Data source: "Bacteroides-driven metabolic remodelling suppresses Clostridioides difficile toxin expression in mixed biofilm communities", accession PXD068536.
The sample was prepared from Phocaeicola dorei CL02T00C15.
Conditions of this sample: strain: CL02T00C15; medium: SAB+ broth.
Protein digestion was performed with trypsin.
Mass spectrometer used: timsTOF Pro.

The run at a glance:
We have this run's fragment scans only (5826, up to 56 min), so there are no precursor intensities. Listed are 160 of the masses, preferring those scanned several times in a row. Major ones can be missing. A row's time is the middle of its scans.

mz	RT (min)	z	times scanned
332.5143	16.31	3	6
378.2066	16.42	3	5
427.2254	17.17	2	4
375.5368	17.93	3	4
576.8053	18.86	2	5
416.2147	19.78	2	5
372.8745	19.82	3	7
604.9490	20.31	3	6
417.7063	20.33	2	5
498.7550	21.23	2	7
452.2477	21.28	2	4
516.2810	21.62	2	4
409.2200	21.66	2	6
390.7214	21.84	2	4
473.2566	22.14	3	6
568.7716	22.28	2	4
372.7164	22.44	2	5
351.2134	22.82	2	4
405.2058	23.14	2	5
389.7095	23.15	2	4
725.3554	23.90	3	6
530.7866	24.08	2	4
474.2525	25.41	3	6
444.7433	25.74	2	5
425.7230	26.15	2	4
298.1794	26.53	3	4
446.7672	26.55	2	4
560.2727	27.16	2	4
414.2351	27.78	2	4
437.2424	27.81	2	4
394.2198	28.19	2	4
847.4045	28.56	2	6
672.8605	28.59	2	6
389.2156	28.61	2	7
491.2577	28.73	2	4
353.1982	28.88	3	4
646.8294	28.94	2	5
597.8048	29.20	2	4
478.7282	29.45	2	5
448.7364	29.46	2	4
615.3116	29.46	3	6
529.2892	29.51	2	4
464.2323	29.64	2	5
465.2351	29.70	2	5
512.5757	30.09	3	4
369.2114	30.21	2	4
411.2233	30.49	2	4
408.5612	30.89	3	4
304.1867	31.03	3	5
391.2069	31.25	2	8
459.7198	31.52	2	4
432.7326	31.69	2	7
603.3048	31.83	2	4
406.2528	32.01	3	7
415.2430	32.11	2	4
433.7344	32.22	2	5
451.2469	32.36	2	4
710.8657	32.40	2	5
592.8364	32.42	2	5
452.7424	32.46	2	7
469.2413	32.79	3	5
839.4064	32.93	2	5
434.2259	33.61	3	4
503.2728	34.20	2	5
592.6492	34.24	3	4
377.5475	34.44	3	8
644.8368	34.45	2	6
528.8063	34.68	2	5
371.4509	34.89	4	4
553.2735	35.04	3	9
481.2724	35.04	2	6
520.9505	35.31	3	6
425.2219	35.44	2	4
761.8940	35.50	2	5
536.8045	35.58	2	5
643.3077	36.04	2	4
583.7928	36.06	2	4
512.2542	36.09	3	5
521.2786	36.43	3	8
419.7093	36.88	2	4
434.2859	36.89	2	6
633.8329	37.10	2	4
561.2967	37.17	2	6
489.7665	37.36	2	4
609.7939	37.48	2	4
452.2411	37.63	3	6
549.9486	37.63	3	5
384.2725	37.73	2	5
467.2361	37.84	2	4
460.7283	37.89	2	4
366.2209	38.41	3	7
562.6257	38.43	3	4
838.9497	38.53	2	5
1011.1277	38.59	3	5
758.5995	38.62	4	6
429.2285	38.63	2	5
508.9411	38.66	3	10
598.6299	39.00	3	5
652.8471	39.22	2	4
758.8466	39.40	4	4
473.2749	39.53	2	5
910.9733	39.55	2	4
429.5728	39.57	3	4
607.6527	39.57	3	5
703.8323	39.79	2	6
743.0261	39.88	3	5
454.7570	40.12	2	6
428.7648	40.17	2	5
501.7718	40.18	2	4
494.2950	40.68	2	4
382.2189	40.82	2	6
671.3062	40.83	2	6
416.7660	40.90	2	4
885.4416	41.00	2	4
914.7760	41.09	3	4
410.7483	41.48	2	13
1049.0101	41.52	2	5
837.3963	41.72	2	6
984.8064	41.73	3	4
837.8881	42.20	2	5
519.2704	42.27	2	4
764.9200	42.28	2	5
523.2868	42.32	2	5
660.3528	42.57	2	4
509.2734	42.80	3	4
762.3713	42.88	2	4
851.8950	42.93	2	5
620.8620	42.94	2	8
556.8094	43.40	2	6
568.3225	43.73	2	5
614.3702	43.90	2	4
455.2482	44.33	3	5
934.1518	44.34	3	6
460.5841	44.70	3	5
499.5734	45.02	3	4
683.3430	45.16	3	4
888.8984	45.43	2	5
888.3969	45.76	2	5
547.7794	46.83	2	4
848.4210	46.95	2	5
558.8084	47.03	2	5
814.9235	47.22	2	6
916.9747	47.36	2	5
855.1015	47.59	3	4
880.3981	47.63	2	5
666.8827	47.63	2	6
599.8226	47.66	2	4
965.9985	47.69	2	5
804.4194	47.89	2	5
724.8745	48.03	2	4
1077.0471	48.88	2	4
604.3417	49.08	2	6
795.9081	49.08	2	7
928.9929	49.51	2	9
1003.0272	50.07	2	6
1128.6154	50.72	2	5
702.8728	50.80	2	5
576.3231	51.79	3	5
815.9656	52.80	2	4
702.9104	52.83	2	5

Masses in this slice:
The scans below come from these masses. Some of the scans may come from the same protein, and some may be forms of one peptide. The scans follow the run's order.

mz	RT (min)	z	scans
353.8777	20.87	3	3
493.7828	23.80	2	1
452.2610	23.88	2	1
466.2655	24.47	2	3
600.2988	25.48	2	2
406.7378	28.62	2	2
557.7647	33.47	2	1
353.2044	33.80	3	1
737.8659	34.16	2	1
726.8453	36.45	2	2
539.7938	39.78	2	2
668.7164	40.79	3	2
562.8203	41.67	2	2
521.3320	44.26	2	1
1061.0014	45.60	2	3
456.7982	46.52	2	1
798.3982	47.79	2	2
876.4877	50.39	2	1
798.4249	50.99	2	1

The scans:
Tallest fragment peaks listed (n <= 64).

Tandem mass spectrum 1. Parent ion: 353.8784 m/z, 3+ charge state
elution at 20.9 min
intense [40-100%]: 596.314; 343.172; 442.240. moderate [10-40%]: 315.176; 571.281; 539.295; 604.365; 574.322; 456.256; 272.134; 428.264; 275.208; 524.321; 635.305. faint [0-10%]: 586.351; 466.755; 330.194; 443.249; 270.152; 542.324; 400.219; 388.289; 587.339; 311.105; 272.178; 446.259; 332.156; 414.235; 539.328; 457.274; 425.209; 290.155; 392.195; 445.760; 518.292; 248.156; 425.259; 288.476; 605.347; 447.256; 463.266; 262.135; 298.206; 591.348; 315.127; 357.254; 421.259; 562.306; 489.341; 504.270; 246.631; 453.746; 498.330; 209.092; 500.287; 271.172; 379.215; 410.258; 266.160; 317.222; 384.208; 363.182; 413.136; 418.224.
Identified fragments: 275.208: y2 +KK; 388.289: y3 +L; 489.341: y4 +T; 604.365: y5 +D; 272.134: b2 +RD; 343.172: b3 +A; 456.256: b4 +I; 571.281: b5 +D; 586.351: y5-H2O; 587.339: y5-NH3; 443.249: y8-H2O^2; 384.208: b7-H2O^2; 315.176: a3; 428.264: a4
Best candidate: RDAIDTLKK [0.99]
Protein: Ribosome-recycling factor (frr, A0A076J0B7)

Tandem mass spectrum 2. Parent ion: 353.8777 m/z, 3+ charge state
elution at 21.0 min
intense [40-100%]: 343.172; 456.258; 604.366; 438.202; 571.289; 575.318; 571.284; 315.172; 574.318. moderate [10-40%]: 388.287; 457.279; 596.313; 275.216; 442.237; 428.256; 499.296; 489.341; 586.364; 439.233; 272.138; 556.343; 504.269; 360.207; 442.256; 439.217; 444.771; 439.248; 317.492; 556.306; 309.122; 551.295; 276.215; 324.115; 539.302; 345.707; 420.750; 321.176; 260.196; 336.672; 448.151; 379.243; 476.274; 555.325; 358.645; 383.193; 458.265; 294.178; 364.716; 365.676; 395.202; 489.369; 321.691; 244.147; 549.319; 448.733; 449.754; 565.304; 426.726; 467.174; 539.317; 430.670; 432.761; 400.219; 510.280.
Same precursor as scan 1 and at about the same time. The peaks in common include that scan's b2, b3, b4, b5, y3, y4 and y5.
Identified fragments: 388.287: y3 +LKK; 489.341: y4 +T; 604.366: y5 +D; 272.138: b2 +RD; 343.172: b3 +A; 456.258: b4 +I; 571.284: b5 +D; 336.672: b6^2 +T; 586.364: y5-H2O; 294.178: y5-NH3^2; 439.233: b4-NH3; 315.172: a3; 458.265: internal-DTLK
Best candidate: RDAIDTLKK [0.95]
Protein: Ribosome-recycling factor (frr, A0A076J0B7)

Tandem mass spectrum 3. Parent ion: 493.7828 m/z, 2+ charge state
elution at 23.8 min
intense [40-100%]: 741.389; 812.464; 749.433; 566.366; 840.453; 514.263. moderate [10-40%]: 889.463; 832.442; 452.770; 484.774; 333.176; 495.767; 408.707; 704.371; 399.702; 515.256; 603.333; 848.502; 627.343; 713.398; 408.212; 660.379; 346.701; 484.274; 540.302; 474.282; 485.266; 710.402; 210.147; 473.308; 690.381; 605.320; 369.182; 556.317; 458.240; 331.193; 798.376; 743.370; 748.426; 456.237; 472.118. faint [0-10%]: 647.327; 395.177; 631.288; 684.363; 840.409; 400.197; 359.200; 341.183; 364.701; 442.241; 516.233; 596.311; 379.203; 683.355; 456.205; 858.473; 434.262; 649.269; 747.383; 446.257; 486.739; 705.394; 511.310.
Identified fragments: 473.308: y5; 359.200: y7^2 +ED; 514.263: b4; 627.343: b5 +L; 684.363: b6 +G; 741.389: b7 +G; 840.453: b8 +V; 713.398: a7; 812.464: a8; 484.774: precursor-H2O^2; 485.266: precursor-NH3^2
Best candidate: IREDLGGVK [0.98]
Protein: Flavodoxin (CE91St7_23810, A0A076J6F5)

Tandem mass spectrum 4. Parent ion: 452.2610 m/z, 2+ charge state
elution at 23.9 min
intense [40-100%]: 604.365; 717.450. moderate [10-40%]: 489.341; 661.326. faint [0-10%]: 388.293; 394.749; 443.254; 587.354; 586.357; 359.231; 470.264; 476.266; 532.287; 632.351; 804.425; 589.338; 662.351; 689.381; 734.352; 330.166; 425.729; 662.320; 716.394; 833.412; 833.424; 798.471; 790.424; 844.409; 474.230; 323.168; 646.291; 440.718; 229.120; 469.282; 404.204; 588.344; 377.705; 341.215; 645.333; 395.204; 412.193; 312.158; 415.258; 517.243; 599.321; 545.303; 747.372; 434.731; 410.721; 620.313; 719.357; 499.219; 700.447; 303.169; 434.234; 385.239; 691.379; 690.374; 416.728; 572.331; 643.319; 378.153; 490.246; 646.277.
Compared with scan 2, this peptide measures about 156.10 Da lighter. The peaks in common include scan 2's y3, y4 and y5.
Identified fragments: 388.293: y3 +LKK; 489.341: y4 +T; 604.365: y5 +D; 717.450: y6 +I; 359.231: y6^2; 394.749: y7^2 +A; 586.357: y5-H2O; 443.254: precursor-H2O^2; 229.120: internal-ID; 312.158: internal-IDT-H2O; 330.166: internal-IDT
Best candidate: DAIDTLKK [0.99]
Protein: Ribosome-recycling factor (frr, A0A076J0B7)

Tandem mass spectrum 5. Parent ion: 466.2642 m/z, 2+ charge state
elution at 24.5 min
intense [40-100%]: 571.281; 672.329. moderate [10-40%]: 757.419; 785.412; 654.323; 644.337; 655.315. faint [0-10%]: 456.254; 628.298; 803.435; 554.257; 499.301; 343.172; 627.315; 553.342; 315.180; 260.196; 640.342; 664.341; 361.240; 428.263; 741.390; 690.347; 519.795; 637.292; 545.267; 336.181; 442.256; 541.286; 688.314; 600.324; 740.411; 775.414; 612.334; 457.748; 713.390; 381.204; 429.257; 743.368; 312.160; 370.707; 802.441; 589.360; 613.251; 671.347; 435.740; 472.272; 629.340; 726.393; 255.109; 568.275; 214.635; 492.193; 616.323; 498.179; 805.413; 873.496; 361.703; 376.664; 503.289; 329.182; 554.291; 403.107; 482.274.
Against scan 2, this peptide measures about 128.10 Da lighter. Recurring here: scan 2's b3, b4 and b5. Shifted by that mass: scan 2's y3 to 260.196 (y2 here), y4 to 361.240 (y3 here).
Identified fragments: 260.196: y2 +LK; 361.240: y3 +T; 589.360: y5 +ID; 775.414: y7 +DA; 343.172: b3 +RDA; 456.254: b4 +I; 571.281: b5 +D; 672.329: b6 +T; 785.412: b7 +L; 255.109: b2-NH3; 554.257: b5-NH3; 654.323: b6-H2O; 315.180: a3; 428.263: a4; 644.337: a6; 757.419: a7; 457.748: precursor-NH3^2
Best candidate: RDAIDTLK [0.99]
Protein: Ribosome-recycling factor (frr, A0A076J0B7)

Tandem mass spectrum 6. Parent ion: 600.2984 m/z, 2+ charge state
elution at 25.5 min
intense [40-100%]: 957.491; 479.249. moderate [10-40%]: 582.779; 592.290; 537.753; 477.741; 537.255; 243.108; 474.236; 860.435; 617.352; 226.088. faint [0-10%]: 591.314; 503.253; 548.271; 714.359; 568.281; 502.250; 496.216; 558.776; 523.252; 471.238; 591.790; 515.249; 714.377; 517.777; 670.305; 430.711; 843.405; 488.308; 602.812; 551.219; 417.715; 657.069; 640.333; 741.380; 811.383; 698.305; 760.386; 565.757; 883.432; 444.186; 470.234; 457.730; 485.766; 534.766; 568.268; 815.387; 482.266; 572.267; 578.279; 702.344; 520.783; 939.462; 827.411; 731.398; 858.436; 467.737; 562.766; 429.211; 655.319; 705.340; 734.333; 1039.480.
Identified fragments: 488.308: y4; 617.352: y5 +E; 860.435: y7 +QD; 957.491: y8 +P; 479.249: y8^2; 243.108: b2 +NQ; 843.405: y7-NH3; 534.766: y9-NH3^2; 591.790: precursor-NH3^2
Best candidate: NQPQDEEVLK [0.90]
Protein: Protein GrpE (grpE, A0A4R4I5U3)

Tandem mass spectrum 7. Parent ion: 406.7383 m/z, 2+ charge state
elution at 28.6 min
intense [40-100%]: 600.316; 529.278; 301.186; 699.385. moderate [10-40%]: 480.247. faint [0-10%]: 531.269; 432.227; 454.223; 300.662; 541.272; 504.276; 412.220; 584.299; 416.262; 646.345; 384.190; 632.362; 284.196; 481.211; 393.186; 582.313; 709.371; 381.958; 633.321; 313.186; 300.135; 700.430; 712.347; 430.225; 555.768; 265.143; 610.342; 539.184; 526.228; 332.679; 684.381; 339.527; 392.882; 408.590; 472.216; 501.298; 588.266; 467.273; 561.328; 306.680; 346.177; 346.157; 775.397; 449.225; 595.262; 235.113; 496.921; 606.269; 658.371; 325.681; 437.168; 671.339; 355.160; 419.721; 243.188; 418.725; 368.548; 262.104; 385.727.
Identified fragments: 301.186: y3 +PGK; 432.227: y4 +M; 529.278: y5 +P; 265.143: y5^2; 600.316: y6 +A; 300.662: y6^2; 699.385: y7 +V; 284.196: b3 +IVA; 300.135: internal-APM
Best candidate: IVAPMPGK [0.99]
Protein: Acetyl-CoA carboxylase biotin carboxyl carrier protein subunit (FSA04_23855, A0A5C6KE75)

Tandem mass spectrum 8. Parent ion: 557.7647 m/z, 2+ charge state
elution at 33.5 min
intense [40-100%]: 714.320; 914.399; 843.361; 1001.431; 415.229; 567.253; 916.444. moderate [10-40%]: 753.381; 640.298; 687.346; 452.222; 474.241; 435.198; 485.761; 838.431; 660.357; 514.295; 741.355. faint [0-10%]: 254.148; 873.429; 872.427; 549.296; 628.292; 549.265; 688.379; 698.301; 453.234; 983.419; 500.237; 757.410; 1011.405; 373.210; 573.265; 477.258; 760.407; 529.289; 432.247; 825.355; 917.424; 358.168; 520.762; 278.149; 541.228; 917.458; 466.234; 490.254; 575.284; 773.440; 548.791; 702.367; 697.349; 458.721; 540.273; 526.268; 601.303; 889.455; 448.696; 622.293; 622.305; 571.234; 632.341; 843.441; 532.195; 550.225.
Identified fragments: 452.222: y3 +NYR; 567.253: y4 +D; 714.320: y5 +F; 843.361: y6 +E; 914.399: y7 +A; 1001.431: y8 +S; 435.198: y3-NH3; 550.225: y4-NH3; 825.355: y6-H2O; 448.696: y7-H2O^2; 983.419: y8-H2O; 254.148: b3-H2O
Best candidate: LSAEFDNYR [0.99]
Protein: Protein GrpE (grpE, A0A4R4I5U3)

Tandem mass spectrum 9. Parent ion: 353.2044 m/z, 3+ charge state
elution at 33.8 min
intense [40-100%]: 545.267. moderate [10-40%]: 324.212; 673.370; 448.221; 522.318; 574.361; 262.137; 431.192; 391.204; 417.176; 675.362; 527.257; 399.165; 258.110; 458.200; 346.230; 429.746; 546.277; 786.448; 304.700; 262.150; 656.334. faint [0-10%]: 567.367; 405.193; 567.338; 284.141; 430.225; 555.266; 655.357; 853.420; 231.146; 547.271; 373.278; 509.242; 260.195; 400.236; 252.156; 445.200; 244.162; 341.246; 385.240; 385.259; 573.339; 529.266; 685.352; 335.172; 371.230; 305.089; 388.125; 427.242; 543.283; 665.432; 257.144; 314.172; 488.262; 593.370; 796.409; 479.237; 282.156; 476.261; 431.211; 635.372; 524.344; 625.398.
Identified fragments: 262.137: y2 +DK; 448.221: y3 +W; 545.267: y4 +P; 673.370: y5 +K; 786.448: y6 +I; 385.240: b4; 431.192: y3-NH3; 527.257: y4-H2O; 655.357: y5-H2O; 656.334: y5-NH3; 593.370: b6-NH3; 244.162: a3; 399.165: internal-PWD
Best candidate: SIAIKPWDK [0.98]
Protein: Ribosome-recycling factor (frr, A0A076J0B7)

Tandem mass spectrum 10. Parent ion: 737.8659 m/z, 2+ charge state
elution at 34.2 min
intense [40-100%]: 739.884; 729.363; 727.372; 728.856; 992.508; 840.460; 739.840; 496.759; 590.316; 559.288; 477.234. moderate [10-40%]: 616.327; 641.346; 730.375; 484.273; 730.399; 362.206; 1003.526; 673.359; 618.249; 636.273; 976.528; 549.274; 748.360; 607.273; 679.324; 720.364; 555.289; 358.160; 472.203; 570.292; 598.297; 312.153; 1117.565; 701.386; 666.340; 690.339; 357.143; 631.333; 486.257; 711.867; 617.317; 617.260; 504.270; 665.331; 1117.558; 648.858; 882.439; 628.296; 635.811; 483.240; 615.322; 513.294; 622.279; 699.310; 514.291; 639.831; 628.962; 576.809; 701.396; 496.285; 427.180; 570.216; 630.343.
Identified fragments: 362.206: y3 +SQK; 477.234: y4 +D; 590.316: y5 +I; 727.372: y6 +H; 840.460: y7 +I; 1003.526: y8 +Y; 1117.565: y9 +N; 559.288: y9^2; 358.160: b3 +EDI; 472.203: b4 +N; 748.360: b6 +YI; 617.260: b5-H2O; 618.249: b5-NH3; 720.364: a6; 728.856: precursor-H2O^2; 729.363: precursor-NH3^2
Best candidate: EDINYIHIDSQK [0.99]
Protein: DUF4249 domain-containing protein (QNN11_19110, A0AA95HLX9)

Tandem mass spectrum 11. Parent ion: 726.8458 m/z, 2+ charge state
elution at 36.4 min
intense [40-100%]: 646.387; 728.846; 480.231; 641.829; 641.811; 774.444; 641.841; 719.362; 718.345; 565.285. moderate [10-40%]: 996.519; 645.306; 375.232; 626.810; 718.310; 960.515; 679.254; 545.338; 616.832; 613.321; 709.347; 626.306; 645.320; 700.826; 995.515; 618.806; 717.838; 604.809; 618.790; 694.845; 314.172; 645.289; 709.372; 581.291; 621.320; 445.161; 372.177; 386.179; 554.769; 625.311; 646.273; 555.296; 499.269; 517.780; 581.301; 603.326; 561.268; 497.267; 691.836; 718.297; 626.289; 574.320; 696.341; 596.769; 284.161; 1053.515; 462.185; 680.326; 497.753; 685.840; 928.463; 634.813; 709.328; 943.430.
Identified fragments: 375.232: y3 +TVR; 545.338: y5 +AV; 646.387: y6 +T; 774.444: y7 +Q; 960.515: y8 +W; 618.806: y10^2 +EM[Oxidation]; 694.845: precursor-CH4SO^2; 717.838: precursor-H2O^2; 718.345: precursor-H2O^2 isotope
Best candidate: ESEM[Oxidation]WQTAVTVR [0.99]
Protein: Ketol-acid reductoisomerase (ilvC, A0A076ILH9)

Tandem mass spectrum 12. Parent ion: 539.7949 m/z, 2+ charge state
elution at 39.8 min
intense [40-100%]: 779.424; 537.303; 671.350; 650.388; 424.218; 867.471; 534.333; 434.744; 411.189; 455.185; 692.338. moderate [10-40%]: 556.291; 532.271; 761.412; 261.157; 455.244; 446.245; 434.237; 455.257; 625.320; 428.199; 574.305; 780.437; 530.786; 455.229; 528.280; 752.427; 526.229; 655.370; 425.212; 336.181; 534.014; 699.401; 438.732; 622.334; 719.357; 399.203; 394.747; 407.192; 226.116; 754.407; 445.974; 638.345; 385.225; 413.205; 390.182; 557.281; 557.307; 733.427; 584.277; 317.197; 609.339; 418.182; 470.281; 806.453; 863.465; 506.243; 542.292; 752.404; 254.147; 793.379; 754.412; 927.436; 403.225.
Identified fragments: 261.157: y2 +NK; 424.218: y3 +Y; 537.303: y4 +I; 650.388: y5 +L; 779.424: y6 +E; 542.292: b5; 655.370: b6 +I; 407.192: y3-NH3; 761.412: y6-H2O; 411.189: b4-H2O; 530.786: precursor-H2O^2
Best candidate: EGIELIYNK [0.99]
Protein: Protein GrpE (grpE, A0A4R4I5U3)

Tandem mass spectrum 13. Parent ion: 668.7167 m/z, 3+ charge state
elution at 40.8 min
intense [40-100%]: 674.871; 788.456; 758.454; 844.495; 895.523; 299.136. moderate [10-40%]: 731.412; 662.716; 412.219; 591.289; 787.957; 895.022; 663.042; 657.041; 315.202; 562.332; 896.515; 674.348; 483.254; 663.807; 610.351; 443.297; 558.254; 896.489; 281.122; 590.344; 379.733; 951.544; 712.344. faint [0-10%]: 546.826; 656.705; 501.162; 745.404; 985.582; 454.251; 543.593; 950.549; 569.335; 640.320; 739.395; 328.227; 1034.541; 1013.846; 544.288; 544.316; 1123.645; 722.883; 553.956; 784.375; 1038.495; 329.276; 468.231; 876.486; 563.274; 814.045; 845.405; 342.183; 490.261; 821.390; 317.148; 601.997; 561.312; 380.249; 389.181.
Identified fragments: 315.202: y3 +PAK; 443.297: y4 +K; 758.454: y7 +PAF; 379.733: y7^2; 985.582: y9 +NI; 674.871: y12^2 +PEH; 731.412: y13^2 +I; 787.957: y14^2 +I; 844.495: y15^2 +I; 895.022: y16^2 +T; 317.148: b3 +NTT; 299.136: b3-H2O; 412.219: b4-H2O; 662.716: precursor-H2O^3; 663.042: precursor-NH3^3; 591.289: internal-PEHNI
Best candidate: NTTIIIPEHNIPAFKPAK [0.99]
Protein: HU family DNA-binding protein (CE91St7_45080, A0A076IQ92)

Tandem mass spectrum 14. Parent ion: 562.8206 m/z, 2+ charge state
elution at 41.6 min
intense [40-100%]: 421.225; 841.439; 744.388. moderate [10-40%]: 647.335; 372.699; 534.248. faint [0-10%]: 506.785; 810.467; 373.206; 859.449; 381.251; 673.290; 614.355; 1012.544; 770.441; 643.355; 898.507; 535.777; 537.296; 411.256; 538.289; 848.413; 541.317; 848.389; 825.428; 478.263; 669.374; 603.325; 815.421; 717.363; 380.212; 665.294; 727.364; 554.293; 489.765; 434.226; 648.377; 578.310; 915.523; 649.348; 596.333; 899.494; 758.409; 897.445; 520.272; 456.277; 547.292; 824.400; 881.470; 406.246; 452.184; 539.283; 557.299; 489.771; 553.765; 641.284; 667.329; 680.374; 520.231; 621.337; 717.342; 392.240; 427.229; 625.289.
Identified fragments: 534.248: y4; 647.335: y5 +L; 744.388: y6 +P; 372.699: y6^2; 841.439: y7 +P; 421.225: y7^2; 381.251: b4; 727.364: y6-NH3; 538.289: internal-PPLTE; 667.329: internal-PPLTEE
Best candidate: LGIPPLTEER [0.90]
Protein: Ribosome-recycling factor (frr, A0A076J0B7)

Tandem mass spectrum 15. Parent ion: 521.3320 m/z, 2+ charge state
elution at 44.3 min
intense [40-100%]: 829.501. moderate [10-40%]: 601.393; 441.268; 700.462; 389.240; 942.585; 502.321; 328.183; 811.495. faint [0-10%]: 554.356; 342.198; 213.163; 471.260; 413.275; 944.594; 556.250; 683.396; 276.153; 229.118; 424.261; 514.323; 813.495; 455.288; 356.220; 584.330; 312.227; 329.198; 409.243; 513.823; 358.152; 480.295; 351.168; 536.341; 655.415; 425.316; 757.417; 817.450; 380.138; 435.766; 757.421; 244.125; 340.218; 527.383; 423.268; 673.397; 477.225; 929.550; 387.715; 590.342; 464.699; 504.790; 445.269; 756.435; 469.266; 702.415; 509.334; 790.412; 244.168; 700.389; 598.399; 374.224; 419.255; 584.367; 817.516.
Identified fragments: 276.153: y2 +EK; 389.240: y3 +I; 502.321: y4 +L; 601.393: y5 +V; 700.462: y6 +V; 829.501: y7 +E; 942.585: y8 +I; 213.163: b2 +VI; 342.198: b3 +E; 441.268: b4 +V; 584.367: y5-NH3; 811.495: y7-H2O; 423.268: b4-H2O; 413.275: a4; 229.118: internal-EV; 312.227: internal-VVL; 328.183: internal-EVV; 356.220: internal-LIE; 455.288: internal-VLIE
Best candidate: VIEVVLIEK [0.99]
Protein: Flavodoxin (CE91St7_23810, A0A076J6F5)

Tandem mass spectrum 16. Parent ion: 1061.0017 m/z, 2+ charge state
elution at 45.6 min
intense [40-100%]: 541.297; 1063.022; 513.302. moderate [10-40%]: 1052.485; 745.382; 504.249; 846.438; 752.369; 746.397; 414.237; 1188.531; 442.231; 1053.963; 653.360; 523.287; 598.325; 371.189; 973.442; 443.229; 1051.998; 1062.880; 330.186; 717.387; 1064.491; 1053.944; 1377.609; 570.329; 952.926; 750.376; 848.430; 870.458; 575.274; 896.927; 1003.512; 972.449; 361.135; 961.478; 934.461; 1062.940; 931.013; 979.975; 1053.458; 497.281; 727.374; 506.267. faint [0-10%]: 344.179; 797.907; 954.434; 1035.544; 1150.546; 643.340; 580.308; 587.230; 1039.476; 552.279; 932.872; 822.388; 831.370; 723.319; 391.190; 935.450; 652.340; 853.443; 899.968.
Identified fragments: 504.249: y4; 752.369: y6 +TF; 972.449: y8 +GY; 1188.531: y10 +TD; 896.927: y16^2; 442.231: b5; 541.297: b6 +V; 598.325: b7 +G; 745.382: b8 +F; 846.438: b9 +T; 954.434: y8-H2O; 831.370: y15-H2O^2; 952.926: y17-NH3^2; 523.287: b6-H2O; 580.308: b7-H2O; 727.374: b8-H2O; 414.237: a5; 513.302: a6; 1051.998: precursor-H2O^2; 1052.485: precursor-NH3^2; 361.135: internal-STDG
Best candidate: AGAELVGFTSTDGYTFNQSR [0.99]
Protein: Flavodoxin (CE91St7_23810, A0A076J6F5)

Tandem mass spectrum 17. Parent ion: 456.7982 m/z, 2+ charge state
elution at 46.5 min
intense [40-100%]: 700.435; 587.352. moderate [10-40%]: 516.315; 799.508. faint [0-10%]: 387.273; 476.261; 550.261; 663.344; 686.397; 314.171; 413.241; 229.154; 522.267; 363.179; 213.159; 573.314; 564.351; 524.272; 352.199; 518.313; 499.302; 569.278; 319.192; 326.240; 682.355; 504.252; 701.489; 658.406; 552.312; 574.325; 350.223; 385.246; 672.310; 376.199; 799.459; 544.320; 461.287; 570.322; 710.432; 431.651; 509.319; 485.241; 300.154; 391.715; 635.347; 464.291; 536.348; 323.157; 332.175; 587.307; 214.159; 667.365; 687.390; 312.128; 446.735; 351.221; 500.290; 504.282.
Identified fragments: 387.273: y3 +VLR; 516.315: y4 +E; 587.352: y5 +A; 700.435: y6 +L; 799.508: y7 +V; 213.159: b2 +LV; 326.240: b3 +L; 570.322: y5-NH3; 300.154: internal-AEV; 314.171: internal-LAE; 413.241: internal-VLAE
Best candidate: LVLAEVLR [0.99]
Protein: Peptidase M15A C-terminal domain-containing protein (F2Y51_02540, A0A4V1YXJ0)

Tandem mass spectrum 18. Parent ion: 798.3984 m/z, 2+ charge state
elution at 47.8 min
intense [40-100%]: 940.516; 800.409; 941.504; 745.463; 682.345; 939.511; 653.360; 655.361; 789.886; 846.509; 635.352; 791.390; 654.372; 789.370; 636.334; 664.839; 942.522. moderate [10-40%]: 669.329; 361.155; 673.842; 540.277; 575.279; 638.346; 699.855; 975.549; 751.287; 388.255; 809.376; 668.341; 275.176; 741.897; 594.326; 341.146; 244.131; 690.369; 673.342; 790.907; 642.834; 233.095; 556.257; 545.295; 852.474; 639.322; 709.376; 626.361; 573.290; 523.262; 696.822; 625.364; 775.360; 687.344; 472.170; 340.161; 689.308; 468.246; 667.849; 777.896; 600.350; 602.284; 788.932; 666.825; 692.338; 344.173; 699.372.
Identified fragments: 275.176: y3 +AGK; 388.255: y4 +I; 745.463: y7 +PFI; 846.509: y8 +T; 975.549: y9 +E; 682.345: y12^2 +QEM; 233.095: b2 +TM; 361.155: b3 +Q; 545.295: y10-NH3^2; 673.342: y12-H2O^2; 673.842: y12-NH3^2; 789.886: precursor-NH3^2
Best candidate: TMQEMETPFIIAGK [0.99]
Protein: Alkaline phosphatase (KSU80_20740, A0AB35CEJ7)

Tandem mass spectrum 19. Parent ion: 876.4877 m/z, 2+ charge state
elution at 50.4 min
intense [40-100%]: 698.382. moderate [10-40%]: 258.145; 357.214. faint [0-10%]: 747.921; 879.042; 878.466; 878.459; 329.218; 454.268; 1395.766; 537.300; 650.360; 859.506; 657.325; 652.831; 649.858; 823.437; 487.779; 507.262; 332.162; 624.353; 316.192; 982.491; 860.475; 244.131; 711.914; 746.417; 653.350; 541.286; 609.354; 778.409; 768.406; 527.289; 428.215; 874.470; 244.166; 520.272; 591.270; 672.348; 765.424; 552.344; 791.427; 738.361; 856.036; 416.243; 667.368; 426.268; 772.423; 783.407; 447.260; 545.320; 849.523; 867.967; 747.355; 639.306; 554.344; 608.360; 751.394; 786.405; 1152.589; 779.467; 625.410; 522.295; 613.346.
Identified fragments: 244.166: y2 +PK; 545.320: y5 +MVA; 649.858: y12^2; 1395.766: y13 +P; 698.382: y13^2; 747.921: y14^2 +V; 258.145: b3 +TGV; 357.214: b4 +V; 454.268: b5 +P; 329.218: a4; 867.967: precursor-NH3^2; 639.306: internal-PPTDID; 650.360: y12^2 isotope
Best candidate: TGVVPPTDIDVIMVAPK [0.90]
Protein: Ketol-acid reductoisomerase (ilvC, A0A076ILH9)

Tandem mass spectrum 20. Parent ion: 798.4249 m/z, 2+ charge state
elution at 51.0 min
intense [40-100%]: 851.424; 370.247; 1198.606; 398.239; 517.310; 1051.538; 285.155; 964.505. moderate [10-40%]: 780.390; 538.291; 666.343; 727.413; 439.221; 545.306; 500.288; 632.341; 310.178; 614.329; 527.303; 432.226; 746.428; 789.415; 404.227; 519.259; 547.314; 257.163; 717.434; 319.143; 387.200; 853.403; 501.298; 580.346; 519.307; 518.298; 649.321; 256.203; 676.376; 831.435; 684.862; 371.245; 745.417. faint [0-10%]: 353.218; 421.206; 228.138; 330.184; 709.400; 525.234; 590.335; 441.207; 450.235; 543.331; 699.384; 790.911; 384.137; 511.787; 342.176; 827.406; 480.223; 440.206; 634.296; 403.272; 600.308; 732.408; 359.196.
Identified fragments: 310.178: y2 +YK; 439.221: y3 +E; 538.291: y4 +V; 666.343: y5 +Q; 780.390: y6 +N; 851.424: y7 +A; 964.505: y8 +I; 1051.538: y9 +S; 1198.606: y10 +F; 684.862: y12^2 +GI; 228.138: b3 +GGI; 285.155: b4 +G; 398.239: b5 +I; 545.306: b6 +F; 632.341: b7 +S; 745.417: b8 +I; 421.206: y3-H2O; 649.321: y5-NH3; 732.408: y13-H2O^2; 527.303: b6-H2O; 614.329: b7-H2O; 727.413: b8-H2O; 370.247: a5; 517.310: a6; 789.415: precursor-H2O^2; 342.176: internal-NQV
Best candidate: GGIGIFSIANQVEYK [0.99]
Protein: DUF4249 domain-containing protein (QNN11_19110, A0AA95HLX9)

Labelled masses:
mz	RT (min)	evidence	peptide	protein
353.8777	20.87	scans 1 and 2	RDAIDTLKK	frr
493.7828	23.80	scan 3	IREDLGGVK	Flavodoxin (A0A076J6F5)
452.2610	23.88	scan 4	DAIDTLKK	frr
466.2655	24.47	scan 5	RDAIDTLK	frr
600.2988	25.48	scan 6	NQPQDEEVLK	grpE
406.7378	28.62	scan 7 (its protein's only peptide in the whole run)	IVAPMPGK	Acetyl-CoA carboxylase biotin carboxyl carrier protein subunit (A0A5C6KE75) (rests on one peptide)
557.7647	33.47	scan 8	LSAEFDNYR	grpE
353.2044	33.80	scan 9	SIAIKPWDK	frr
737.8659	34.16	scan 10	EDINYIHIDSQK	DUF4249 domain-containing protein (A0AA95HLX9)
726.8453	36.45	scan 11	ESEM[Oxidation]WQTAVTVR	ilvC
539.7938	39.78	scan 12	EGIELIYNK	grpE
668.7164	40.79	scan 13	NTTIIIPEHNIPAFKPAK	HU family DNA-binding protein (A0A076IQ92)
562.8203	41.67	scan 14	LGIPPLTEER	frr
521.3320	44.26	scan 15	VIEVVLIEK	Flavodoxin (A0A076J6F5)
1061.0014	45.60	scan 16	AGAELVGFTSTDGYTFNQSR	Flavodoxin (A0A076J6F5)
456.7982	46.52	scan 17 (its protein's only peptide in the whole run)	LVLAEVLR	Peptidase M15A C-terminal domain-containing protein (A0A4V1YXJ0) (rests on one peptide)
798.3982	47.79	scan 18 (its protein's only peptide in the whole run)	TMQEMETPFIIAGK	Alkaline phosphatase (A0AB35CEJ7) (rests on one peptide)
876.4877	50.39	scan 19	TGVVPPTDIDVIMVAPK	ilvC
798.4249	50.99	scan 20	GGIGIFSIANQVEYK	DUF4249 domain-containing protein (A0AA95HLX9)

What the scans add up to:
- Scans 1, 2, 4, 5, 9 and 14: 5 peptides of Ribosome-recycling factor (frr, A0A076J0B7). These scans cover residues 66-74, 102-111 and 135-143 of its 186 residues.
- Scans 3, 15 and 16: 3 peptides of Flavodoxin (CE91St7_23810, A0A076J6F5). These scans cover residues 22-39 and 113-132 of its 174 residues.
- Scans 6, 8 and 12: 3 peptides of Protein GrpE (grpE, A0A4R4I5U3). These scans cover residues 20-29, 77-85 and 132-140 of its 206 residues.
- Scans 10 and 20: 2 peptides of DUF4249 domain-containing protein (QNN11_19110, A0AA95HLX9). These scans cover residues 246-257 and 304-318 of its 328 residues.
- Scans 11 and 19: 2 peptides of Ketol-acid reductoisomerase (ilvC, A0A076ILH9). These scans cover residues 133-149 and 329-340 of its 347 residues.